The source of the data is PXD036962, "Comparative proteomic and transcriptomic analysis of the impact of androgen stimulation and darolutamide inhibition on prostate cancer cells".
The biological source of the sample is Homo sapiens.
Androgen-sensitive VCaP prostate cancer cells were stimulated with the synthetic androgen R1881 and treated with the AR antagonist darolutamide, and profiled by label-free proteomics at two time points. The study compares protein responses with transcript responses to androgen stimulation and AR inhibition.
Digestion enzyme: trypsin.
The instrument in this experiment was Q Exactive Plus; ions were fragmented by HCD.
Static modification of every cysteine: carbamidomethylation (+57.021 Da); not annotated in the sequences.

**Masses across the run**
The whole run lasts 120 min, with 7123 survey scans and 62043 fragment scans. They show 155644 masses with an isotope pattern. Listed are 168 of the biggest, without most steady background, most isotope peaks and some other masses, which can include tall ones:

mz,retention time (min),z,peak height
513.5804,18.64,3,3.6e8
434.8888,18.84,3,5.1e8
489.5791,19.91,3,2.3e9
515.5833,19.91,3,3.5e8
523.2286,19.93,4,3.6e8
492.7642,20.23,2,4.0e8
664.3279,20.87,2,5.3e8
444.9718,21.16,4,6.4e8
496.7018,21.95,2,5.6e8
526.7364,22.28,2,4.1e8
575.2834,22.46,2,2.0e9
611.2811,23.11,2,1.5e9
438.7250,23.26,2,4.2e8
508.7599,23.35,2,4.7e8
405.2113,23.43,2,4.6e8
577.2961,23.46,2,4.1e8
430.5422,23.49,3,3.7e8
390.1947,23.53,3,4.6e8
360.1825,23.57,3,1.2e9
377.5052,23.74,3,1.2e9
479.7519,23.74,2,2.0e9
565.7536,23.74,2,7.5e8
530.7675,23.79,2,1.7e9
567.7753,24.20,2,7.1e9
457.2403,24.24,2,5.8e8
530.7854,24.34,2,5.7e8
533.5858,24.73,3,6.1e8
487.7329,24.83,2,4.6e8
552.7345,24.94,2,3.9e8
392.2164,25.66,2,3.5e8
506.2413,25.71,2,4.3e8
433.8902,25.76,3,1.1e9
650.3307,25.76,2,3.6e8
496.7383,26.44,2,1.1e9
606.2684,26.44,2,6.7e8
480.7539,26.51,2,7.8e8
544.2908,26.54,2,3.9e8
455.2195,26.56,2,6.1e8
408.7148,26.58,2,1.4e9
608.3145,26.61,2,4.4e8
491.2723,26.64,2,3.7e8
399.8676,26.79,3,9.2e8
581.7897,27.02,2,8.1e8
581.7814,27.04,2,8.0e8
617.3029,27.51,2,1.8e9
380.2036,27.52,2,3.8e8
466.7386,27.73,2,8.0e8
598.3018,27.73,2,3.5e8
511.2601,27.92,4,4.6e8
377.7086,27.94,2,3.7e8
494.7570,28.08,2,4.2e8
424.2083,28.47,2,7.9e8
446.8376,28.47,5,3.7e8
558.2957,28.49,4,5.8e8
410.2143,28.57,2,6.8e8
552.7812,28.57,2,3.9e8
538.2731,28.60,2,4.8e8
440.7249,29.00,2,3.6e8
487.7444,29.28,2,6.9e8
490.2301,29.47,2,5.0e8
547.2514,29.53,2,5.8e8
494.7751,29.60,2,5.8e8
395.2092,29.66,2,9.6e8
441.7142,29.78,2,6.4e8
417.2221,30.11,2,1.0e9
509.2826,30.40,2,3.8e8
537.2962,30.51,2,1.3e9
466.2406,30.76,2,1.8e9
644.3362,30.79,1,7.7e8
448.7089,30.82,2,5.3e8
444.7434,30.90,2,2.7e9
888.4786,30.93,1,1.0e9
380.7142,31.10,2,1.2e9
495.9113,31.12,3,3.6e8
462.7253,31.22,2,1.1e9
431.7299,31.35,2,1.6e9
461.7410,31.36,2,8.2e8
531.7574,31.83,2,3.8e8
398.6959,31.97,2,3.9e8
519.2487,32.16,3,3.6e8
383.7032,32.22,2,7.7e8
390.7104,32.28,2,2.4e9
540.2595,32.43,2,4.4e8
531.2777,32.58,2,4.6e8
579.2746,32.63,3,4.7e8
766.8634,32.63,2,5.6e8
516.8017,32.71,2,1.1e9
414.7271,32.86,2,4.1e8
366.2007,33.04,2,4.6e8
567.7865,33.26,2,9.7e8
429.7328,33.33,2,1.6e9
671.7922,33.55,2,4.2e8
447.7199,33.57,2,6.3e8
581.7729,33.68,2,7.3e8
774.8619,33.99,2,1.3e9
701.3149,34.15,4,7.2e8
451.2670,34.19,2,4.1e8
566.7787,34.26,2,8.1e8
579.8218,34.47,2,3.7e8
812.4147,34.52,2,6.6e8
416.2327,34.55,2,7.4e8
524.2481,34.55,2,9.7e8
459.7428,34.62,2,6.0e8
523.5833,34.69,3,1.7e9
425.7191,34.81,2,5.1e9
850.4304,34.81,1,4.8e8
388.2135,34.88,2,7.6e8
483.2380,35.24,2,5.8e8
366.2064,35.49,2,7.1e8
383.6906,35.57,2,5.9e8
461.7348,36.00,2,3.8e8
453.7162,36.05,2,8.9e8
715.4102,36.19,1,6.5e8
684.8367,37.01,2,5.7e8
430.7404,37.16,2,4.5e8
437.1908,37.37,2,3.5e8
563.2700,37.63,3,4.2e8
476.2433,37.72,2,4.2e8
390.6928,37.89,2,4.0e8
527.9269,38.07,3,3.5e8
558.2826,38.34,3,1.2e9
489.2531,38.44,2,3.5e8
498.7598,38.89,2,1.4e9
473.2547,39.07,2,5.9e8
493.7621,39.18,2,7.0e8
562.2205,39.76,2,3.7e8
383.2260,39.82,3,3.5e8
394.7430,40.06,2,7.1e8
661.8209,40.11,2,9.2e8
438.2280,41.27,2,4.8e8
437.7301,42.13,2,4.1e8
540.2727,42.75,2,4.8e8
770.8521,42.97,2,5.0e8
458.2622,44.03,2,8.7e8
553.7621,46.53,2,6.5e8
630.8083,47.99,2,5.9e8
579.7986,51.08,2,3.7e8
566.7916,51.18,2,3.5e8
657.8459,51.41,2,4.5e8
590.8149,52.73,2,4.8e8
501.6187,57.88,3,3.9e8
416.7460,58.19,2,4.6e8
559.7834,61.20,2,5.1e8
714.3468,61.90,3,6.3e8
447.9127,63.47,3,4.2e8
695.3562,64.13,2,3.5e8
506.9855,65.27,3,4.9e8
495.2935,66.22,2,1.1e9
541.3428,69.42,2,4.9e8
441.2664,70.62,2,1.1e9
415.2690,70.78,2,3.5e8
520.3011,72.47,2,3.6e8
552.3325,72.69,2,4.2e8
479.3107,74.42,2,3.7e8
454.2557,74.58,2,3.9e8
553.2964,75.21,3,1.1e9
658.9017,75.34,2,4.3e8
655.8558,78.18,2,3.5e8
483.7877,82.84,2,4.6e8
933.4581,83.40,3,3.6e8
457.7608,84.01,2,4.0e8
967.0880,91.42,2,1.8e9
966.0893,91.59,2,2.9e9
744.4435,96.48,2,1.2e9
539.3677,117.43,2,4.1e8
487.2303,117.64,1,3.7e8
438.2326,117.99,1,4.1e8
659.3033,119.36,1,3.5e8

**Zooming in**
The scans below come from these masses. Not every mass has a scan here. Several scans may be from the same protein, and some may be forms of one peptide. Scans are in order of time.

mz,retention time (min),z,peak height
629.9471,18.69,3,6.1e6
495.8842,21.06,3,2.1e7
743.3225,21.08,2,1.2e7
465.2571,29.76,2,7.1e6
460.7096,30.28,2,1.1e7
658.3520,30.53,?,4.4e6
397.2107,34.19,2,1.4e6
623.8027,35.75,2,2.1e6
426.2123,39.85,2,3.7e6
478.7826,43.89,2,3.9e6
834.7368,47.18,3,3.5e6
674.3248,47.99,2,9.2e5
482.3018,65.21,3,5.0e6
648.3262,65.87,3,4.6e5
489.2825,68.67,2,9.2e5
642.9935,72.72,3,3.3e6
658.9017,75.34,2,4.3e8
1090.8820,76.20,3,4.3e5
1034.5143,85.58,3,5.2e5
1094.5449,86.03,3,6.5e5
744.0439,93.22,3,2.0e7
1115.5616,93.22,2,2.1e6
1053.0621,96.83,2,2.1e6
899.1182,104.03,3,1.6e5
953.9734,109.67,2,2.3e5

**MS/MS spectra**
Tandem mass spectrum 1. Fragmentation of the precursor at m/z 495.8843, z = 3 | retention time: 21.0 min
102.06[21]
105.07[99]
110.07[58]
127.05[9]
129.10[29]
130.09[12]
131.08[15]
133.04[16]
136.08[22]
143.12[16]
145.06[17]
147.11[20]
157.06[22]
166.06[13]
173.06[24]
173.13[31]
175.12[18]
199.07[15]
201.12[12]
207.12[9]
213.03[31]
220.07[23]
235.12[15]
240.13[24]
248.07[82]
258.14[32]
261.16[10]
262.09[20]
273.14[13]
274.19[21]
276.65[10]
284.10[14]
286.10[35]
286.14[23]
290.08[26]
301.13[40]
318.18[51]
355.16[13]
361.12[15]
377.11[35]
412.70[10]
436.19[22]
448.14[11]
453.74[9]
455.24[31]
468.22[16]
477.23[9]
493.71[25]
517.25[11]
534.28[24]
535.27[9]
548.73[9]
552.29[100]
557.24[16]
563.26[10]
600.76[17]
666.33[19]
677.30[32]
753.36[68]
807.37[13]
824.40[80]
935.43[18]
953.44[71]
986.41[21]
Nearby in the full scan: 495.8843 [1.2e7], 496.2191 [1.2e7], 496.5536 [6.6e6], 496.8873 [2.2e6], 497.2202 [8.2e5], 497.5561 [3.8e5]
Assignments:
y1 147.11
y2 261.16
y2²⁺ 131.08
y3 318.18
y4 455.24
y5 552.29
y5²⁺ 276.65
y6 666.33
y7 753.36
y8 824.40
y8²⁺ 412.70
y9 953.44
y9²⁺ 477.23
y10²⁺ 557.24
y11²⁺ 600.76
b2 173.06
b3 286.14
y1-H2O 129.10
y1-NH3 130.09
y8-NH3 807.37
y9-H2O 935.43
y9-H2O²⁺ 468.22
y10-NH3²⁺ 548.73
y13-NH3²⁺ 677.30
b4-H2O 355.16
a2 145.06
a3 258.14
int IS-CO 173.13
int IS 201.12
int PH-CO 207.12
int SC-CO 220.07
int PH 235.12
int SC 248.07
int CE-CO 262.09
int CE 290.08
int CEA 361.12
int SCE 377.11
int SNPH 436.19
E immonium 102.06
H immonium 110.07
C(cam) immonium 133.04
Interpretation: DGISCEASNPHGNK
Chance of being right: 99%
From: Basal cell adhesion molecule (BCAM, P50895)

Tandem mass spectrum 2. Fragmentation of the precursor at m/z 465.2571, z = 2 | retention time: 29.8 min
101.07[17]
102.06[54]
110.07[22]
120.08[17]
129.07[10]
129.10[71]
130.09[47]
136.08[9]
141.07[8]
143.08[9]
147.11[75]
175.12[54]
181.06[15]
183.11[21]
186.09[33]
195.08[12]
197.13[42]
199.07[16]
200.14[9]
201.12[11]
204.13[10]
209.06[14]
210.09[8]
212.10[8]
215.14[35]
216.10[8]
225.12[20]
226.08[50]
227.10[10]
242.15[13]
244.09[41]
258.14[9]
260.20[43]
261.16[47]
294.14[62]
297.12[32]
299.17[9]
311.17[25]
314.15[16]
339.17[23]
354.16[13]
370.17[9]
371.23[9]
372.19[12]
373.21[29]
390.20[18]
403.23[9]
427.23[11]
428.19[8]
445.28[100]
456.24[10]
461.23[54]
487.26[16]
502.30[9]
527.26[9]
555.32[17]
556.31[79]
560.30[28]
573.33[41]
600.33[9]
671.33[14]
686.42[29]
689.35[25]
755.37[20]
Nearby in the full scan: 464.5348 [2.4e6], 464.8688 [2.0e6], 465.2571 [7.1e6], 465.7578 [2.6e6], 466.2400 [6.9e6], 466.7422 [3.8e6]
Assignments:
y1 147.11
y2 260.20
y4 445.28
y5 573.33
y6 686.42
b2 244.09
y1-H2O 129.10
y1-NH3 130.09
y3-NH3 371.23
y5-NH3 556.31
b2-H2O 226.08
b3-H2O 339.17
a1 102.06
a2 216.10
int IQG 299.17
int QGQ 314.15
int IQGQ 427.23
Q immonium 101.07
Interpretation: ENIQGQLK
Chance of being right: 99%
From: FYVE and coiled-coil domain-containing protein 1 (FYCO1, Q9BQS8)

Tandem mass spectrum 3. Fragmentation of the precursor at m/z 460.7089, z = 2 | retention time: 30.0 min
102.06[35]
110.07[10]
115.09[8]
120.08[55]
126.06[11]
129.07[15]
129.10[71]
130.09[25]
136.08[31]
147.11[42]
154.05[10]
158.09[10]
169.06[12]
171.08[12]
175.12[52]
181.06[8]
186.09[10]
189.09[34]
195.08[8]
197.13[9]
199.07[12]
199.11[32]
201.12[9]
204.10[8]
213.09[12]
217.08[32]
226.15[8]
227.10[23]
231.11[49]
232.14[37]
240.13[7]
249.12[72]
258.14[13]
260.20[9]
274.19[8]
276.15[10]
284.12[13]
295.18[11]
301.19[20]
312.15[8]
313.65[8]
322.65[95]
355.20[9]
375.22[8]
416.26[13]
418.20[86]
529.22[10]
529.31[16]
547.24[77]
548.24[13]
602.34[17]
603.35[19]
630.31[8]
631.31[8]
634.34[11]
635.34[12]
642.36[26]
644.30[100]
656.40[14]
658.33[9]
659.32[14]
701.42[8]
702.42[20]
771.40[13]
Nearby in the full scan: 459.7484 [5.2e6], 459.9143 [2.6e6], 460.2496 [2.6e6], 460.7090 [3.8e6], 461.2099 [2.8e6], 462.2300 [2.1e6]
Assignments:
y1 175.12
y2 232.14
y4 418.20
y5 547.24
y6 644.30
y6²⁺ 322.65
y1-NH3 158.09
y6-H2O²⁺ 313.65
a1 102.06
a2 249.12
int PE-CO 199.11
int PE 227.10
int PEG 284.12
F immonium 120.08
Interpretation: EFPEGEGR
Chance of being right: 99%
From: Interferon-induced, double-stranded RNA-activated protein kinase (EIF2AK2, P19525)

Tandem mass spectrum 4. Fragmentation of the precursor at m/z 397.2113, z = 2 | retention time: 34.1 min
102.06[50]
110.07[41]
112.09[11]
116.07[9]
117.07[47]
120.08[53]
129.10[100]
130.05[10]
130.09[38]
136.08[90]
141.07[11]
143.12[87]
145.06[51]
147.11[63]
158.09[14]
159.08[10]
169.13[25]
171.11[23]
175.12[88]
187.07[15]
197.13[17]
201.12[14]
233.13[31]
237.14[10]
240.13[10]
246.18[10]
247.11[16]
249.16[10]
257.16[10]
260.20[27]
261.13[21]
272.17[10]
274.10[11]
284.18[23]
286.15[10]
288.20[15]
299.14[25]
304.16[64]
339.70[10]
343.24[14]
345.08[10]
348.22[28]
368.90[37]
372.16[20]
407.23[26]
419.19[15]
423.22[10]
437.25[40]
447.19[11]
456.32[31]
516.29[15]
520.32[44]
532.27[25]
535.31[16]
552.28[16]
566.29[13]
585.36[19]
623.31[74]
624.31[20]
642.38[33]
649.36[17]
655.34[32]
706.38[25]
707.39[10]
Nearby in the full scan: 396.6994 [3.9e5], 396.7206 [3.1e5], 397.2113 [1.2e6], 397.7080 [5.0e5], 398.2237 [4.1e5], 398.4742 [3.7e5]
Assignments:
y1 147.11
y2 260.20
y3 407.23
y4 520.32
y5 649.36
y6 706.38
b2 145.06
b3 274.10
y1-H2O 129.10
y1-NH3 130.09
y3-CH4SO 343.24
y4-CH4SO 456.32
y5-CH4SO 585.36
y6-CH4SO 642.38
a2 117.07
E immonium 102.06
Interpretation: SGELM[Oxidation]IK
Chance of being right: 99%
From: FYVE and coiled-coil domain-containing protein 1 (FYCO1, Q9BQS8)

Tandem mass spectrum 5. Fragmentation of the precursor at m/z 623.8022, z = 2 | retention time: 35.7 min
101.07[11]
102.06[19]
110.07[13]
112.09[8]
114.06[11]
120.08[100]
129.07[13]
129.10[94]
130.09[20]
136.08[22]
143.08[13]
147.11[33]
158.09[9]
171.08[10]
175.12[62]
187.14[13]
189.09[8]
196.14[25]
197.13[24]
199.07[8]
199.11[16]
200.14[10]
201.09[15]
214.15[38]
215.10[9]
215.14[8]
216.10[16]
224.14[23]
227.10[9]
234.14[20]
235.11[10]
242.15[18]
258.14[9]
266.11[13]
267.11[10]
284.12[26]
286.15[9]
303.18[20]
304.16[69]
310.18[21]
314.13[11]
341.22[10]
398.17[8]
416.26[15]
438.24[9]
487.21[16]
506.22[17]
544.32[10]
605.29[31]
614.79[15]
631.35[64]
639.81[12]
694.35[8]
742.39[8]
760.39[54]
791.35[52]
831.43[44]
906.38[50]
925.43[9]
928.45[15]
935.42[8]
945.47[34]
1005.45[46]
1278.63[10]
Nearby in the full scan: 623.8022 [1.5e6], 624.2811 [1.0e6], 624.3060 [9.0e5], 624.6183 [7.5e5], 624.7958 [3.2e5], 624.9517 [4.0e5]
Assignments:
y1 175.12
y2 303.18
y3 416.26
y4 544.32
y5 631.35
y6 760.39
y7 831.43
y8 945.47
b1 114.06
b2 201.09
b5 487.21
y1-NH3 158.09
y2-NH3 286.15
y6-H2O 742.39
y8-NH3 928.45
b3-H2O 284.12
b4-H2O 398.17
Q immonium 101.07
E immonium 102.06
R-NH3 immonium 112.09
Interpretation: [Acetyl]-ASTNAESQLQR
Chance of being right: 99%
From: FYVE and coiled-coil domain-containing protein 1 (FYCO1, Q9BQS8)

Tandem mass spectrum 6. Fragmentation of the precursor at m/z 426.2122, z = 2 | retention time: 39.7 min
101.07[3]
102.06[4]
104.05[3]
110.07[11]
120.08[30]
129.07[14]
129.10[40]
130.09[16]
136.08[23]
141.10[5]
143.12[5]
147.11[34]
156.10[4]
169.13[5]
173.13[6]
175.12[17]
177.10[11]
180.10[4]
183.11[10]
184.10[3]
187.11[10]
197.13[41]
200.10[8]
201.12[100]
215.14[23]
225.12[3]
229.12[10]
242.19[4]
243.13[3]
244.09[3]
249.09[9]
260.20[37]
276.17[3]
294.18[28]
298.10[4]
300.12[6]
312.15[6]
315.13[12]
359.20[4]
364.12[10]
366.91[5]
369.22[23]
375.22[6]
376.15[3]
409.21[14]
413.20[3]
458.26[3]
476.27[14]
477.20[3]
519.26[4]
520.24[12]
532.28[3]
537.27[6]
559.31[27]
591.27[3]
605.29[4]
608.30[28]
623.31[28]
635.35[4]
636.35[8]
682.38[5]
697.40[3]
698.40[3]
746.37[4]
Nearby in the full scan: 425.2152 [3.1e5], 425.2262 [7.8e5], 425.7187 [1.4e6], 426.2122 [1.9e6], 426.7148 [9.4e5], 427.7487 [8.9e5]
Assignments:
y1 147.11
y2 260.20
y3 375.22
y4 476.27
y5 623.31
y5²⁺ 312.15
b2 229.12
b3 376.15
b4 477.20
y1-H2O 129.10
y1-NH3 130.09
y2-H2O 242.19
y4-H2O 458.26
y5-CH4SO 559.31
y5-H2O 605.29
b4-CH4SO 413.20
a2 201.12
int M[Oxidation]TD 364.12
M immonium 104.05
Interpretation: DLM[Oxidation]TDLK
Chance of being right: 99%
From: Annexin A6 (ANXA6, P08133)

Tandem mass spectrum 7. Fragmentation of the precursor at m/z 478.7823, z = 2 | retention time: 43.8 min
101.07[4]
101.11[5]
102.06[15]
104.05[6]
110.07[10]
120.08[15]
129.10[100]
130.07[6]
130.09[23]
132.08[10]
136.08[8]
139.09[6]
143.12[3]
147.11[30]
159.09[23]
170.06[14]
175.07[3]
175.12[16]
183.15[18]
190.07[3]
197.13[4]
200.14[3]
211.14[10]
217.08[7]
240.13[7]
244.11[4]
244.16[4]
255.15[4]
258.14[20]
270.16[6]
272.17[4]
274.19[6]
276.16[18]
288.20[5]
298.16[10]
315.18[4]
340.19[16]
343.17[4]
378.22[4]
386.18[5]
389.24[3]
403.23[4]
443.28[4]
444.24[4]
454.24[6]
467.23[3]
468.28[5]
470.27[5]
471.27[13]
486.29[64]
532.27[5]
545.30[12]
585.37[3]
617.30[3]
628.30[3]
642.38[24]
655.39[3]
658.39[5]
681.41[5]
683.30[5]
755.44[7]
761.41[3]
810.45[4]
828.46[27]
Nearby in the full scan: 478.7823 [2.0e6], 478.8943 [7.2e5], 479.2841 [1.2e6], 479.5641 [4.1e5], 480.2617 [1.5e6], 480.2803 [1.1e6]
Assignments:
y1 147.11
y2 276.16
y3 389.24
y4 486.29
y6 642.38
y7 828.46
b2 315.18
b4 471.27
b6 681.41
b7 810.45
y1-H2O 129.10
y1-NH3 130.09
y2-H2O 258.14
y4-H2O 468.28
b2-NH3 298.16
b4-NH3 454.24
a1 101.11
a4 443.28
precursor-NH3²⁺ 470.27
int PI-CO 183.15
int VP 197.13
int PI 211.14
int WG 244.11
int PIE 340.19
int WGV 343.17
E immonium 102.06
W immonium 159.09
Interpretation: KWGVPIEK
Chance of being right: 99%
From: DNA topoisomerase 1 (TOP1, P11387)

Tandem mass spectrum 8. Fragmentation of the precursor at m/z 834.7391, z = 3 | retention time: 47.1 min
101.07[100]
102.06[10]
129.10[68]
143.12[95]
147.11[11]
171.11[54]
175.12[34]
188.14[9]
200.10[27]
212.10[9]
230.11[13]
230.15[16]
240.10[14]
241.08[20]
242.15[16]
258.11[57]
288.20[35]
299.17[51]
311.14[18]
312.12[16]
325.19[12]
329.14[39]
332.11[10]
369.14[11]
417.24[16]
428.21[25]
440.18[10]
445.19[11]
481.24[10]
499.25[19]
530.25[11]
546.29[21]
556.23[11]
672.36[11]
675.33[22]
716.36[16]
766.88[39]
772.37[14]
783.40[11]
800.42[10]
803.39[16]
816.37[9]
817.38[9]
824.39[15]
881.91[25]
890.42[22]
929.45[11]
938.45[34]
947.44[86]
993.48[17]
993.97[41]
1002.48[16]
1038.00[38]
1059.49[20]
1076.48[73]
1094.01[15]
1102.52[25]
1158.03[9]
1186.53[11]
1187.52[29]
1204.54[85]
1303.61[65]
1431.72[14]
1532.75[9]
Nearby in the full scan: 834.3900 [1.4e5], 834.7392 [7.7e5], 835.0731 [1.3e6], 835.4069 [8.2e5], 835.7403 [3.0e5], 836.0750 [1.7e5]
Assignments:
y1 175.12
y2 288.20
y3 417.24
y4 546.29
y5 675.33
y6 803.39
y7 890.42
y8 947.44
y9 1076.48
y10 1204.54
y11 1303.61
y12 1431.72
y12²⁺ 716.36
y13 1532.75
y13²⁺ 766.88
y14²⁺ 824.39
y15²⁺ 881.91
y16²⁺ 938.45
y17²⁺ 1002.48
y18²⁺ 1038.00
y19²⁺ 1102.52
b2 171.11
b3 299.17
b4 428.21
b5 499.25
y10-H2O 1186.53
y10-NH3 1187.52
y17-H2O²⁺ 993.48
y17-NH3²⁺ 993.97
y19-NH3²⁺ 1094.01
y20-NH3²⁺ 1158.03
b5-H2O 481.24
a2 143.12
int AQ 200.10
int QE-CO 230.11
int TK 230.15
int QE-H2O 240.10
int LQ 242.15
int QE 258.11
int QEA-H2O 311.14
int QEA 329.14
int DDT 332.11
int LDDT 445.19
Q immonium 101.07
E immonium 102.06
Interpretation: GLQEAQLDDTKVQEGSQEEELR
Chance of being right: 99%
From: FYVE and coiled-coil domain-containing protein 1 (FYCO1, Q9BQS8)

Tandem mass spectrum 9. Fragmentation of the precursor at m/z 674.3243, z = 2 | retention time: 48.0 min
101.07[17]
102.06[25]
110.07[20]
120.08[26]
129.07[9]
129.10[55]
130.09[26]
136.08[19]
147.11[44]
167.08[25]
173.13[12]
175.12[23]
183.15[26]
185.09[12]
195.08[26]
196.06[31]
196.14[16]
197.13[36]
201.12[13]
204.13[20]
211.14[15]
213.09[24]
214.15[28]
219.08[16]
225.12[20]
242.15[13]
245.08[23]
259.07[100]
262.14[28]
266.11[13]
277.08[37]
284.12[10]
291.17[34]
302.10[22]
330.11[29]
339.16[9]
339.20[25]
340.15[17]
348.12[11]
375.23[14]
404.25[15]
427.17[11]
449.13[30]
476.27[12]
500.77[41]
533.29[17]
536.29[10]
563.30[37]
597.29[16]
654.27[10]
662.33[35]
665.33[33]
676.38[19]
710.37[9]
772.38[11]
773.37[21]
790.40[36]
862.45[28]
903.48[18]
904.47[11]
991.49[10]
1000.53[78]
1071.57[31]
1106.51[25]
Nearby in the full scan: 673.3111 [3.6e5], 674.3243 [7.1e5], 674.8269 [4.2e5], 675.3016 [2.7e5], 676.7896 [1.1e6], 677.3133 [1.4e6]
Assignments:
y1 147.11
y2 204.13
y3 291.17
y4 404.25
y5 533.29
y6 662.33
y7 790.40
y8 903.48
y9 1000.53
y9²⁺ 500.77
y10 1071.57
y10²⁺ 536.29
b2 277.08
b3 348.12
y1-H2O 129.10
y1-NH3 130.09
y7-H2O 772.38
y7-NH3 773.37
b2-CH4SO 213.09
b2-H2O 259.07
b3-CH4SO 284.12
b3-H2O 330.11
b4-H2O 427.17
a1 102.06
int LS-CO 173.13
int PL-CO 183.15
int LS 201.12
int PL 211.14
int M[Oxidation]A 219.08
int PLQ 339.20
int PLQEE 597.29
int PLQEEL 710.37
Q immonium 101.07
Interpretation: EM[Oxidation]APLQEELSGK
Chance of being right: 99%
From: FYVE and coiled-coil domain-containing protein 1 (FYCO1, Q9BQS8)
Probably co-isolated: QLDEGEISTIDK/2 at m/z 674.33, with b2 242.15, y2 262.14, y3 375.23, y4 476.27, y5 563.30, y8 862.45, y10 1106.51

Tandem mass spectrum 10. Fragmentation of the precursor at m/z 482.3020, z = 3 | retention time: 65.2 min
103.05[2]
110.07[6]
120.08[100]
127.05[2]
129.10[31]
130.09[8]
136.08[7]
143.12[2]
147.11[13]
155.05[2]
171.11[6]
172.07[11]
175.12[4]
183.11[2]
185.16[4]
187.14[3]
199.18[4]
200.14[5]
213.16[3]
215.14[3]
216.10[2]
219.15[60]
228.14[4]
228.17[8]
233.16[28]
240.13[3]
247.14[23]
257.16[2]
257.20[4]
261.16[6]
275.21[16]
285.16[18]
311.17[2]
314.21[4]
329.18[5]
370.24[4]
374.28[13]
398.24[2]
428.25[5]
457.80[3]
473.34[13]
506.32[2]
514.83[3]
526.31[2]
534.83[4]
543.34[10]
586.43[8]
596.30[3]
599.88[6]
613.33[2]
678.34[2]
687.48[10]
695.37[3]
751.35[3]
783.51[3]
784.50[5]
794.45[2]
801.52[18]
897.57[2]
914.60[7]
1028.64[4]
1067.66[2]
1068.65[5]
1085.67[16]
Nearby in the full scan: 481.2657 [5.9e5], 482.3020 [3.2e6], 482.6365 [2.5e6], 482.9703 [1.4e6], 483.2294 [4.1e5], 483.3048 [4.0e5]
Assignments:
y1 147.11
y2 275.21
y3 374.28
y4 473.34
y5 586.43
y6 687.48
y7 801.52
y8 914.60
y8²⁺ 457.80
y9 1028.64
y9²⁺ 514.83
y10 1085.67
y10²⁺ 543.34
y11²⁺ 599.88
b2 247.14
y1-H2O 129.10
y1-NH3 130.09
y2-H2O 257.20
y7-H2O 783.51
y7-NH3 784.50
y8-NH3 897.57
y9-NH3²⁺ 506.32
y10-H2O 1067.66
y10-NH3 1068.65
y10-NH3²⁺ 534.83
a2 219.15
int IG-CO 143.12
int IG 171.11
int GN 172.07
int LV-CO 185.16
int TL-CO 187.14
int NL-CO 200.14
int LV 213.16
int TL 215.14
int NT 216.10
int NL 228.14
int VK 228.17
int FI-CO 233.16
int FI 261.16
int IGN 285.16
int LNT-H2O 311.17
int TLV 314.21
int LNT 329.18
int IGNL 398.24
int NTLV 428.25
F immonium 120.08
Interpretation: VFIGNLNTLVVKK
Chance of being right: 99%
From: Heterogeneous nuclear ribonucleoproteins C1/C2 (HNRNPC, P07910) (or a close relative)

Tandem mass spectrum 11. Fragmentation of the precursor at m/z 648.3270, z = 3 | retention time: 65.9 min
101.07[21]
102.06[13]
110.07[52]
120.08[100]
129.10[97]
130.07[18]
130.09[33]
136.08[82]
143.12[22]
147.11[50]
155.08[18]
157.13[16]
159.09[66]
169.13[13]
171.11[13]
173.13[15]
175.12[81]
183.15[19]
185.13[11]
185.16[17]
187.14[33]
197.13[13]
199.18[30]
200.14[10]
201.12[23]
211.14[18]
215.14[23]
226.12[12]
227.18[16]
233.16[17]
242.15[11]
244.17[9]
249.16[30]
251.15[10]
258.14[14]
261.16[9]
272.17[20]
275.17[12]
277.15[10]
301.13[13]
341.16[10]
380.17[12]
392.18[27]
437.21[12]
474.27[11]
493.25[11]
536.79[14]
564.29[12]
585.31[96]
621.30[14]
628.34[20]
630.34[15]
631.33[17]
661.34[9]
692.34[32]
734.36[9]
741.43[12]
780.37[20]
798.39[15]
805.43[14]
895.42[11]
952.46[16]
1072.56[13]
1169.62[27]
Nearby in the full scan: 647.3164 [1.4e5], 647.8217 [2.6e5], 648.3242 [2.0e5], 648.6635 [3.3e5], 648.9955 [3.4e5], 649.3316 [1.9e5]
Assignments:
y1 147.11
y2 275.17
y4 474.27
y5 621.30
y6 692.34
y7 805.43
b3 380.17
b4 493.25
b5 564.29
b7 798.39
b9 952.46
y1-H2O 129.10
y1-NH3 130.09
y2-NH3 258.14
y6-CH4SO 628.34
b7-H2O 780.37
int PGW 341.16
Q immonium 101.07
H immonium 110.07
F immonium 120.08
W immonium 159.09
Interpretation: NQHLASFPGWLAM[Oxidation]AQQK
Chance of being right: 99%
From: FYVE and coiled-coil domain-containing protein 1 (FYCO1, Q9BQS8)

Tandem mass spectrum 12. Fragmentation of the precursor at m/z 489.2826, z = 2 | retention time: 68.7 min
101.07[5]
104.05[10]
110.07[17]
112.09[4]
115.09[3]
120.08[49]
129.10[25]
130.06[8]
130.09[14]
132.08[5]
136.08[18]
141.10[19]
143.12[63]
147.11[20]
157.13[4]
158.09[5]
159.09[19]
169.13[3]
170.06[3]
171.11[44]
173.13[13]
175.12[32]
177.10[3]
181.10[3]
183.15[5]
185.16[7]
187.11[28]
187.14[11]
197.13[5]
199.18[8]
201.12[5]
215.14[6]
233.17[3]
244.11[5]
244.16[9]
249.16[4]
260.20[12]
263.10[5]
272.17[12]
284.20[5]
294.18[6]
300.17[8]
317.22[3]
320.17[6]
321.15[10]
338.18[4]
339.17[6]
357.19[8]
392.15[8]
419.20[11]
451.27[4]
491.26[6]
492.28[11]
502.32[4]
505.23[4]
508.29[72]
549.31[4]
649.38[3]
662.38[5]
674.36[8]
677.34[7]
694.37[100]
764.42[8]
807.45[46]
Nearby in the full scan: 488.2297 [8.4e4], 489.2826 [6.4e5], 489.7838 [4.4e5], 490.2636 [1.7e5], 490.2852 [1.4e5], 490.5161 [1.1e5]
Assignments:
y1 175.12
y2 338.18
y3 451.27
y4 508.29
y5 694.37
y6 807.45
b2 171.11
b3 284.20
y1-NH3 158.09
y2-H2O 320.17
y2-NH3 321.15
y4-NH3 491.26
y5-NH3 677.34
y5-NH3²⁺ 339.17
a2 143.12
int WG 244.11
int IW-CO 272.17
int IW 300.17
int IWG 357.19
R-NH3 immonium 112.09
Y immonium 136.08
W immonium 159.09
Interpretation: AVIWGLYR
Chance of being right: 99%
From: DmX-like protein 1 (DMXL1, Q9Y485)

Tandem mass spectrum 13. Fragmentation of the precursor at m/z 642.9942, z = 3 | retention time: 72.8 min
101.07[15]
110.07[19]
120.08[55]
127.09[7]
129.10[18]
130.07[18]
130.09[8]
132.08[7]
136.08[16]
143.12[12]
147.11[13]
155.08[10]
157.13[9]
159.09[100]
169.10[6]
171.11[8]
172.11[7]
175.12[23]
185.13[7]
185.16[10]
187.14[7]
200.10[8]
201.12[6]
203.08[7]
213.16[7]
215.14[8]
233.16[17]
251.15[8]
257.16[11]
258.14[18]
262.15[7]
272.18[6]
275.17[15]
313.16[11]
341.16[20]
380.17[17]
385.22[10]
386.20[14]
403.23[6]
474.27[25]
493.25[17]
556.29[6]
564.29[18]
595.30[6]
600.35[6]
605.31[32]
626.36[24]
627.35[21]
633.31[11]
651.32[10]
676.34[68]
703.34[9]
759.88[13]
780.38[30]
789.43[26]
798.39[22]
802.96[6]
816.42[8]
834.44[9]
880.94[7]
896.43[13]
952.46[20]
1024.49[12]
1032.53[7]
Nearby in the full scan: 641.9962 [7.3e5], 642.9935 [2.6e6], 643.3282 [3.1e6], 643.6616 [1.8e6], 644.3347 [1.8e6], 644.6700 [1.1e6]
Relative to scan 11, this peptide measures about 16.00 Da lighter. Recurring here: that scan's b3, b4, b5, b7, b9, y1, y2 and y4. Moved by the same mass: that scan's y5 to 605.31, y6 to 676.34, y7 to 789.43.
Assignments:
y1 147.11
y2 275.17
y3 403.23
y4 474.27
y5 605.31
y6 676.34
y7 789.43
y9 1032.53
b3 380.17
b4 493.25
b5 564.29
b6 651.32
b7 798.39
b9 952.46
y1-H2O 129.10
y1-NH3 130.09
y2-H2O 257.16
y2-NH3 258.14
y3-H2O 385.22
y3-NH3 386.20
b6-H2O 633.31
b7-H2O 780.38
int PG-CO 127.09
int PG 155.08
int LA-CO 157.13
int AQ-CO 172.11
int LA 185.13
int AQ 200.10
int AM 203.08
int HL 251.15
int PGW 341.16
Q immonium 101.07
H immonium 110.07
F immonium 120.08
W immonium 159.09
Interpretation: NQHLASFPGWLAMAQQK
Chance of being right: 99%
From: FYVE and coiled-coil domain-containing protein 1 (FYCO1, Q9BQS8)

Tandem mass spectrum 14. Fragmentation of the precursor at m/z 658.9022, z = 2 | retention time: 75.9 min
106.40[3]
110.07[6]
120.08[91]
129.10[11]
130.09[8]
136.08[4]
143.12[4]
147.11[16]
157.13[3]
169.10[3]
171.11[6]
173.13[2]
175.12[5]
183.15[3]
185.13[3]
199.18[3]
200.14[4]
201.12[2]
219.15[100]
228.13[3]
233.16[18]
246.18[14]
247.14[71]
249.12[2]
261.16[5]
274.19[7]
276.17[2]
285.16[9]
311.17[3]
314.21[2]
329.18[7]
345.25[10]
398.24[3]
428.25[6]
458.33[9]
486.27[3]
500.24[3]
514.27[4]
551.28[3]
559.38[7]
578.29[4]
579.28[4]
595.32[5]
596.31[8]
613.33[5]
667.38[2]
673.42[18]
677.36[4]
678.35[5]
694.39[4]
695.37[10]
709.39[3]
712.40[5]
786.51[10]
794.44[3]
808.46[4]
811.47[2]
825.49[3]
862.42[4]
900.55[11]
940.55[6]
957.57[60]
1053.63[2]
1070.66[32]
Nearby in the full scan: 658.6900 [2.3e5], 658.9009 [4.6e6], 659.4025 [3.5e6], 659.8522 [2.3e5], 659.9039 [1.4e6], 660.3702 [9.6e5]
Relative to scan 10, this peptide measures about 128.09 Da lighter. Recurring here: that scan's b2 and y1. Moved by the same mass: that scan's y3 to 246.18 (y2 here), y4 to 345.25 (y3 here), y5 to 458.33 (y4 here), y6 to 559.38 (y5 here), y7 to 673.42 (y6 here).
Assignments:
y1 147.11
y2 246.18
y3 345.25
y4 458.33
y5 559.38
y6 673.42
y7 786.51
y8 900.55
y9 957.57
y10 1070.66
b2 247.14
y1-H2O 129.10
y1-NH3 130.09
y9-NH3 940.55
y10-NH3 1053.63
b5-NH3 514.27
a2 219.15
int IG-CO 143.12
int IG 171.11
int NL-CO 200.14
int NL 228.13
int FI-CO 233.16
int FI 261.16
int IGN 285.16
int LNT-H2O 311.17
int TLV 314.21
int LNT 329.18
int IGNL 398.24
int NTLV 428.25
F immonium 120.08
Interpretation: VFIGNLNTLVVK
Chance of being right: 99%
From: Heterogeneous nuclear ribonucleoproteins C1/C2 (HNRNPC, P07910) (or a close relative)

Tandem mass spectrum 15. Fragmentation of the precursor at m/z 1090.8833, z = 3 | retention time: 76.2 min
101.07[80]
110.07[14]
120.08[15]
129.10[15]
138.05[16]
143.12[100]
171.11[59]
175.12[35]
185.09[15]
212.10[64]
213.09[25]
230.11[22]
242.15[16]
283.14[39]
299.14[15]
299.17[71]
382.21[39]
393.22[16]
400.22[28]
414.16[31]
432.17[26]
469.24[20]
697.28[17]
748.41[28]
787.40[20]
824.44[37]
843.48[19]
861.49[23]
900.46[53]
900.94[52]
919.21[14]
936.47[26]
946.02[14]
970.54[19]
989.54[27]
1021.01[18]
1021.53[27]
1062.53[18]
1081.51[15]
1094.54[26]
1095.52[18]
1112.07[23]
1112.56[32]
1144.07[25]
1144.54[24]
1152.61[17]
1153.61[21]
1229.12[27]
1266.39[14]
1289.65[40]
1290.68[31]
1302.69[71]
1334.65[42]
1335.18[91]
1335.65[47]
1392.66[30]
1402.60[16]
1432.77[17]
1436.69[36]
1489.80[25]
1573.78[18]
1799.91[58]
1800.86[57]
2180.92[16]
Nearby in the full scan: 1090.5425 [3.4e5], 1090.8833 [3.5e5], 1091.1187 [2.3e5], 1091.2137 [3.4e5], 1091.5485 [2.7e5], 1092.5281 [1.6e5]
Assignments:
y1 175.12
y3 393.22
y6 748.41
y7 861.49
y8 989.54
y9 1152.61
y10 1289.65
y12 1573.78
y12²⁺ 787.40
y14 1799.91
y14²⁺ 900.46
y17²⁺ 1021.01
y18²⁺ 1094.54
y19²⁺ 1144.07
y21²⁺ 1229.12
y23²⁺ 1334.65
b2 171.11
b3 299.17
b4 400.22
y19-CH4SO²⁺ 1112.07
b4-H2O 382.21
b5-H2O 469.24
a2 143.12
int DP-CO 185.09
int PN 212.10
int DP 213.09
int QT 230.11
int IQ 242.15
int PNA 283.14
int SDPN 414.16
int QTSD 432.17
Q immonium 101.07
H immonium 110.07
F immonium 120.08
y9 M+1 1153.61
Interpretation: GIQTSDPNAVVM[Oxidation]GLAPEHFHYQILNQAFR with an M+1 precursor
Chance of being right: 80%
Could also be: GIQTSDPN[Deamidated]AVVM[Oxidation]GLAPEHFHYQILNQAFR 15%
From: Haloacid dehalogenase-like hydrolase domain-containing protein 2 (HDHD2, Q9H0R4)

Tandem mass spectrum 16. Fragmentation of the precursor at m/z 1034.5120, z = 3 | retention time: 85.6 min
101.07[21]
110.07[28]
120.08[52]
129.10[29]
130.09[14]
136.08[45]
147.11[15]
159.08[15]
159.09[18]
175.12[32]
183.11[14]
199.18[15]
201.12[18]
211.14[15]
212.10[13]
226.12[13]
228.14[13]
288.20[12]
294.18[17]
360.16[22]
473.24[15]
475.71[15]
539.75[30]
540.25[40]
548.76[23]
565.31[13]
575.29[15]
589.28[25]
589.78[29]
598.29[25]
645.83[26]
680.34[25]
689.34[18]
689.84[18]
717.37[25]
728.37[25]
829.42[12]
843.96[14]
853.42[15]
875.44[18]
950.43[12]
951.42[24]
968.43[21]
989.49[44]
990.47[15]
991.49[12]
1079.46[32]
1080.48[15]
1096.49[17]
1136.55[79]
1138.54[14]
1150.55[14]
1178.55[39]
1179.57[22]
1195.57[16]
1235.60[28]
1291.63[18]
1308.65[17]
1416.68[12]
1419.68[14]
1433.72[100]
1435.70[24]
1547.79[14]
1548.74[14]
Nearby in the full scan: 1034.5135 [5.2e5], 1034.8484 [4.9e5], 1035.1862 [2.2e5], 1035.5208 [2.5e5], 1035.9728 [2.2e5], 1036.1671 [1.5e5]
Assignments:
y1 175.12
y2 288.20
y4 565.31
y5 728.37
y6 875.44
y7 989.49
y8 1136.55
y9 1235.60
y11 1433.72
y11²⁺ 717.37
y12 1547.79
y25³⁺ 991.49
b2 226.12
b7 853.42
b8 968.43
b9 1096.49
b9²⁺ 548.76
b10 1195.57
b10²⁺ 598.29
b11 1308.65
y11-NH3 1416.68
b8-H2O 950.43
b8-NH3 951.42
b8-H2O²⁺ 475.71
b9-NH3 1079.46
b9-H2O²⁺ 539.75
b9-NH3²⁺ 540.25
b10-NH3 1178.55
b10-H2O²⁺ 589.28
b10-NH3²⁺ 589.78
b11-NH3 1291.63
b11-H2O²⁺ 645.83
b12-H2O²⁺ 689.34
b12-NH3²⁺ 689.84
a1 101.07
int SA 159.08
int LS-H2O 183.11
int LS 201.12
int PI 211.14
int NP 212.10
int QV 228.14
F immonium 120.08
Y immonium 136.08
Interpretation: QPIRENDDQVLSASNPTVFNFYNYLR with an M+1 precursor
Chance of being right: 85%
Could also be: QPIRENDDQVLSASN[Deamidated]PTVFNFYNYLR 10%
From: DmX-like protein 1 (DMXL1, Q9Y485)

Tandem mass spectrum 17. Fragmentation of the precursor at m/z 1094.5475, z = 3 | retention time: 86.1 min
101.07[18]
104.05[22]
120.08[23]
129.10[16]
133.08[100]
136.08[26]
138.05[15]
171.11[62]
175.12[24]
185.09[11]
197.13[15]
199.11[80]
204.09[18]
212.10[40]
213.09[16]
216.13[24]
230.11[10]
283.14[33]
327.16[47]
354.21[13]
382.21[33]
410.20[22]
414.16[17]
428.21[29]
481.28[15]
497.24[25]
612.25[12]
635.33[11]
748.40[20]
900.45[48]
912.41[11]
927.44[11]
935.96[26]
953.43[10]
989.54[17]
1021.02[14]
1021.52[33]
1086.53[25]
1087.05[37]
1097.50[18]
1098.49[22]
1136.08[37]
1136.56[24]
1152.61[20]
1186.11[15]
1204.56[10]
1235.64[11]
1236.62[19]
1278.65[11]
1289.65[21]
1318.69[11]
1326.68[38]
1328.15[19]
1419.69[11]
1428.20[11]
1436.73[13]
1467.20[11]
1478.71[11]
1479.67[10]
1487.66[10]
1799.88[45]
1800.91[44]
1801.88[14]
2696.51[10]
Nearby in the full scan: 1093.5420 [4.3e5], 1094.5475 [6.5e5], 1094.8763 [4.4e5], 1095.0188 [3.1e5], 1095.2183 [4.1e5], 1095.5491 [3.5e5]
Assignments:
y1 175.12
y5 635.33
y6 748.40
y8 989.54
y9 1152.61
y10 1289.65
y11 1436.73
y14 1799.88
y14²⁺ 900.45
y15²⁺ 935.96
y17²⁺ 1021.02
y18²⁺ 1086.53
y19²⁺ 1136.08
y23²⁺ 1326.68
b2 199.11
b3 327.16
b4 428.21
b9 912.41
y11-NH3 1419.69
y15-NH3²⁺ 927.44
b4-H2O 410.20
b5-H2O 497.24
b6-H2O 612.25
a2 171.11
int DP-CO 185.09
int PN 212.10
int DP 213.09
int QT 230.11
int PNA 283.14
int PNAV 382.21
int SDPN 414.16
int PNAVV 481.28
Q immonium 101.07
M immonium 104.05
F immonium 120.08
Y immonium 136.08
y17²⁺ M+1 1021.52
Interpretation: [Formyl]-GIQTSDPNAVVMGLAPEHFHYQILNQAFR
Chance of being right: 90%
From: Haloacid dehalogenase-like hydrolase domain-containing protein 2 (HDHD2, Q9H0R4)

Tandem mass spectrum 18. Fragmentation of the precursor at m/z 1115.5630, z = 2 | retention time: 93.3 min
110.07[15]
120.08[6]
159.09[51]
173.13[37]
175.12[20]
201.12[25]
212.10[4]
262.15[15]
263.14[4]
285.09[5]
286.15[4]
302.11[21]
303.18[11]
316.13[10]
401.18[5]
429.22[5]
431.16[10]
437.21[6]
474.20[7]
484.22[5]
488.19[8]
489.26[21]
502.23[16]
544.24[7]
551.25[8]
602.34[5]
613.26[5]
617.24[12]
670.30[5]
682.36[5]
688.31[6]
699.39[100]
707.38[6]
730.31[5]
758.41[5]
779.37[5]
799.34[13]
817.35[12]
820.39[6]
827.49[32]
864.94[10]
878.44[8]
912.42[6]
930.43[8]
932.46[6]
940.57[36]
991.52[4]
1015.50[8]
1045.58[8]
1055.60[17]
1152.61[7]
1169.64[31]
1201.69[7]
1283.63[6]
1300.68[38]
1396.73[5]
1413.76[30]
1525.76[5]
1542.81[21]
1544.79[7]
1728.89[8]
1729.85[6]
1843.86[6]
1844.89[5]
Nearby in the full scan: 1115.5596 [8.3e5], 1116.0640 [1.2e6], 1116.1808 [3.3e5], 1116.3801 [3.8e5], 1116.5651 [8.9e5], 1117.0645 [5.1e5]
Assignments:
y1 175.12
y2 303.18
y3 489.26
y4 602.34
y5 699.39
y6 827.49
y7 940.57
y8 1055.60
y9 1169.64
y10 1300.68
y11 1413.76
y11²⁺ 707.38
y12 1542.81
y13 1728.89
y13²⁺ 864.94
y15²⁺ 1015.50
b2 201.12
b4 502.23
b5 688.31
b6 817.35
b7 930.43
y2-NH3 286.15
y5-NH3 682.36
y9-NH3 1152.61
b4-H2O 484.22
b5-H2O 670.30
b6-H2O 799.34
b7-H2O 912.42
a2 173.13
int WD 302.11
int WE 316.13
int VWD 401.18
int WEL 429.22
int DWE 431.16
int WDW 488.19
int DWEL 544.24
int WDWE 617.24
W immonium 159.09
Interpretation: TVWDWELMNDIKPIWQR
Chance of being right: 99%
From: Endoplasmin (HSP90B1, P14625)

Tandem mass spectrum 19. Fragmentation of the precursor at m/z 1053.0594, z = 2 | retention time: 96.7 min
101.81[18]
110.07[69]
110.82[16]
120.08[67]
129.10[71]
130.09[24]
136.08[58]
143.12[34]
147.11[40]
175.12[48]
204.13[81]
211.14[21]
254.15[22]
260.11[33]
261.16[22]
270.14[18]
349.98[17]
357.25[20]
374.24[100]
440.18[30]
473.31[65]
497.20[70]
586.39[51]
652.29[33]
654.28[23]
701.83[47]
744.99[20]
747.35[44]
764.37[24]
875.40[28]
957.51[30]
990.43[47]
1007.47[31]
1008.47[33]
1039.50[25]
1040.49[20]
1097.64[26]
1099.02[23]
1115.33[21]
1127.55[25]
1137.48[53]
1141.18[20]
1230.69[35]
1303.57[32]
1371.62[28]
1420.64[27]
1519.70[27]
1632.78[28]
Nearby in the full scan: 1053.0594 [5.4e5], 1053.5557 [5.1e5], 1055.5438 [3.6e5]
Assignments:
y1 147.11
y2 204.13
y4 374.24
y5 473.31
y6 586.39
y12 1230.69
b3 440.18
b4 497.20
b6 747.35
b7 875.40
b8 990.43
b9 1137.48
b12 1420.64
b13 1519.70
b14 1632.78
y1-H2O 129.10
y1-NH3 130.09
b11-H2O 1303.57
b11-H2O²⁺ 652.29
b12-H2O²⁺ 701.83
H immonium 110.07
F immonium 120.08
Y immonium 136.08
Interpretation: [Formyl]-TFYGLHQDFPSVVLVGLGK
Chance of being right: 85%
Could also be: another sequence or form 15%
From: Cytosol aminopeptidase (LAP3, P28838)

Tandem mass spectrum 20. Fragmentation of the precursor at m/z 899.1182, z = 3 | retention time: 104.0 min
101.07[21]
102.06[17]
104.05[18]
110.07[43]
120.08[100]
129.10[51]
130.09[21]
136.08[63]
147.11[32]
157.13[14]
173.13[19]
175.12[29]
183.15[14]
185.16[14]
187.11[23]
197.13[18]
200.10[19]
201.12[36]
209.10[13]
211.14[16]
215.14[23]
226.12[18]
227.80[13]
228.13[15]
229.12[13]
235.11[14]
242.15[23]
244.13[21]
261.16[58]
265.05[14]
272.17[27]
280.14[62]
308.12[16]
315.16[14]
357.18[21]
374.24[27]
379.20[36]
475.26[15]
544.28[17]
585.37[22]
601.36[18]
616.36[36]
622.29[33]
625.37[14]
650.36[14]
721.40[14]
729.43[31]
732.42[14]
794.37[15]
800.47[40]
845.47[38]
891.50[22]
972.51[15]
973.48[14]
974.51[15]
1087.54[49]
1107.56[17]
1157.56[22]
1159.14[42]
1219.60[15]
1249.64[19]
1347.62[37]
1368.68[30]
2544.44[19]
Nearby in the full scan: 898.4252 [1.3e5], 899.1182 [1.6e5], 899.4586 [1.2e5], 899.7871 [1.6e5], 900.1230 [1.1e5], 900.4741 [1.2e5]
Assignments:
y1 147.11
y2 261.16
y3 374.24
y5 601.36
y11 1249.64
b5 616.36
b6 729.43
b7 800.47
b9 972.51
b10 1087.54
b10²⁺ 544.28
b12 1347.62
y1-H2O 129.10
y1-NH3 130.09
y2-NH3 244.13
b15-NH3²⁺ 794.37
int LAG 242.15
int LAGD 357.18
Q immonium 101.07
E immonium 102.06
M immonium 104.05
F immonium 120.08
Interpretation: RLFAQLAGDDMEVSATELM[Oxidation]NILNK
Chance of being right: 80%
Could also be: RLFAQLAGDDM[Oxidation]EVSATELMNILNK 5%
From: Calpain small subunit 1 (CAPNS1, P04632)

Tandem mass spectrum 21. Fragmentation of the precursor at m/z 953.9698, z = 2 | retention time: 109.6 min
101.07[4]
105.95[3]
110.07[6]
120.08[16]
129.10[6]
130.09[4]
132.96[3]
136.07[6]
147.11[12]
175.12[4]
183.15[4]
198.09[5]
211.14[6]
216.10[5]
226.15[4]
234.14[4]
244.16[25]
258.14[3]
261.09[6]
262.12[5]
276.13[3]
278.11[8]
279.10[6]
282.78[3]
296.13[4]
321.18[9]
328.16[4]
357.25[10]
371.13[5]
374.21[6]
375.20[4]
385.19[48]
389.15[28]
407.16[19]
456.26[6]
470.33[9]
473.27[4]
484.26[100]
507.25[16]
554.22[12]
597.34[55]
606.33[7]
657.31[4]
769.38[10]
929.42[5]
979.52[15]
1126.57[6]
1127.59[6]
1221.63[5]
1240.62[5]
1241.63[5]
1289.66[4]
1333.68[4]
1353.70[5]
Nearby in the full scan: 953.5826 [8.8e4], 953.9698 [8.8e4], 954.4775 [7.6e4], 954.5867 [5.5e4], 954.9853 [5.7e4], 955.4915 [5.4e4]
Assignments:
y1 147.11
y2 234.14
y3 321.18
y4 507.25
y5 606.33
y6 769.38
y8 979.52
y10 1240.62
y11 1353.70
b2 279.10
b3 407.16
b4 554.22
y1-H2O 129.10
y1-NH3 130.09
b2-H2O 261.09
b3-H2O 389.15
int PIY 374.21
int FIN 375.20
int PIYV 473.27
Q immonium 101.07
F immonium 120.08
Y immonium 136.07
y10 M+1 1241.63
Interpretation: [Formyl]-YSQFINFPIYVWSSK
Chance of being right: 85%
Could also be: another sequence or form 15%
From: Endoplasmin (HSP90B1, P14625)

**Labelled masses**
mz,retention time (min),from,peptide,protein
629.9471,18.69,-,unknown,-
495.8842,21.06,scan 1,DGISCEASNPHGNK,BCAM
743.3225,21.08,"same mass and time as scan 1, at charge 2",DGISCEASNPHGNK,BCAM
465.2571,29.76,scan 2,ENIQGQLK,FYCO1
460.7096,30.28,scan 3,EFPEGEGR,EIF2AK2
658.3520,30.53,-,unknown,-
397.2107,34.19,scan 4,SGELM[Oxidation]IK,FYCO1
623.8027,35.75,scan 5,[Acetyl]-ASTNAESQLQR,FYCO1
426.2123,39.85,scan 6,DLM[Oxidation]TDLK,ANXA6
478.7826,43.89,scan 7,KWGVPIEK,TOP1
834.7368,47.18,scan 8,GLQEAQLDDTKVQEGSQEEELR,FYCO1
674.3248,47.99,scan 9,EM[Oxidation]APLQEELSGK,FYCO1
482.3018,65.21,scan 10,VFIGNLNTLVVKK,HNRNPC (or a close relative)
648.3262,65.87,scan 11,NQHLASFPGWLAM[Oxidation]AQQK,FYCO1
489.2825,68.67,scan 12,AVIWGLYR,DMXL1
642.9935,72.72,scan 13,NQHLASFPGWLAMAQQK,FYCO1
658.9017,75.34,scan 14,VFIGNLNTLVVK,HNRNPC (or a close relative)
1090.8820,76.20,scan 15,GIQTSDPNAVVM[Oxidation]GLAPEHFHYQILNQAFR with an M+1 precursor (uncertain),HDHD2
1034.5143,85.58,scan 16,QPIRENDDQVLSASNPTVFNFYNYLR with an M+1 precursor,DMXL1
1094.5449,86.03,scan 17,[Formyl]-GIQTSDPNAVVMGLAPEHFHYQILNQAFR,HDHD2
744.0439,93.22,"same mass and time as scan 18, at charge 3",TVWDWELMNDIKPIWQR,HSP90B1
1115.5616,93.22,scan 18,TVWDWELMNDIKPIWQR,HSP90B1
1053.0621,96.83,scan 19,[Formyl]-TFYGLHQDFPSVVLVGLGK,LAP3
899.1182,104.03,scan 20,RLFAQLAGDDMEVSATELM[Oxidation]NILNK (site uncertain),CAPNS1
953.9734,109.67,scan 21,[Formyl]-YSQFINFPIYVWSSK,HSP90B1

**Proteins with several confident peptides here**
- Scans 2, 4, 5, 8, 9, 11 and 13: 6 peptides of FYVE and coiled-coil domain-containing protein 1 (FYCO1, Q9BQS8). These scans cover residues 2-12, 362-378, 451-462, 594-615, 1343-1349 and 1430-1437 of its 1478 residues.
- Scans 10 and 14: 2 peptides of Heterogeneous nuclear ribonucleoproteins C1/C2 (HNRNPC, P07910). These scans cover residues 18-30 of its 306 residues. Each could also come from a close relative.
- Scans 12 and 16: 2 peptides of DmX-like protein 1 (DMXL1, Q9Y485). These scans cover residues 1650-1657 and 1793-1818 of its 3027 residues.
- Scans 18 and 21: 2 peptides of Endoplasmin (HSP90B1, P14625). These scans cover residues 271-285 and 329-345 of its 803 residues.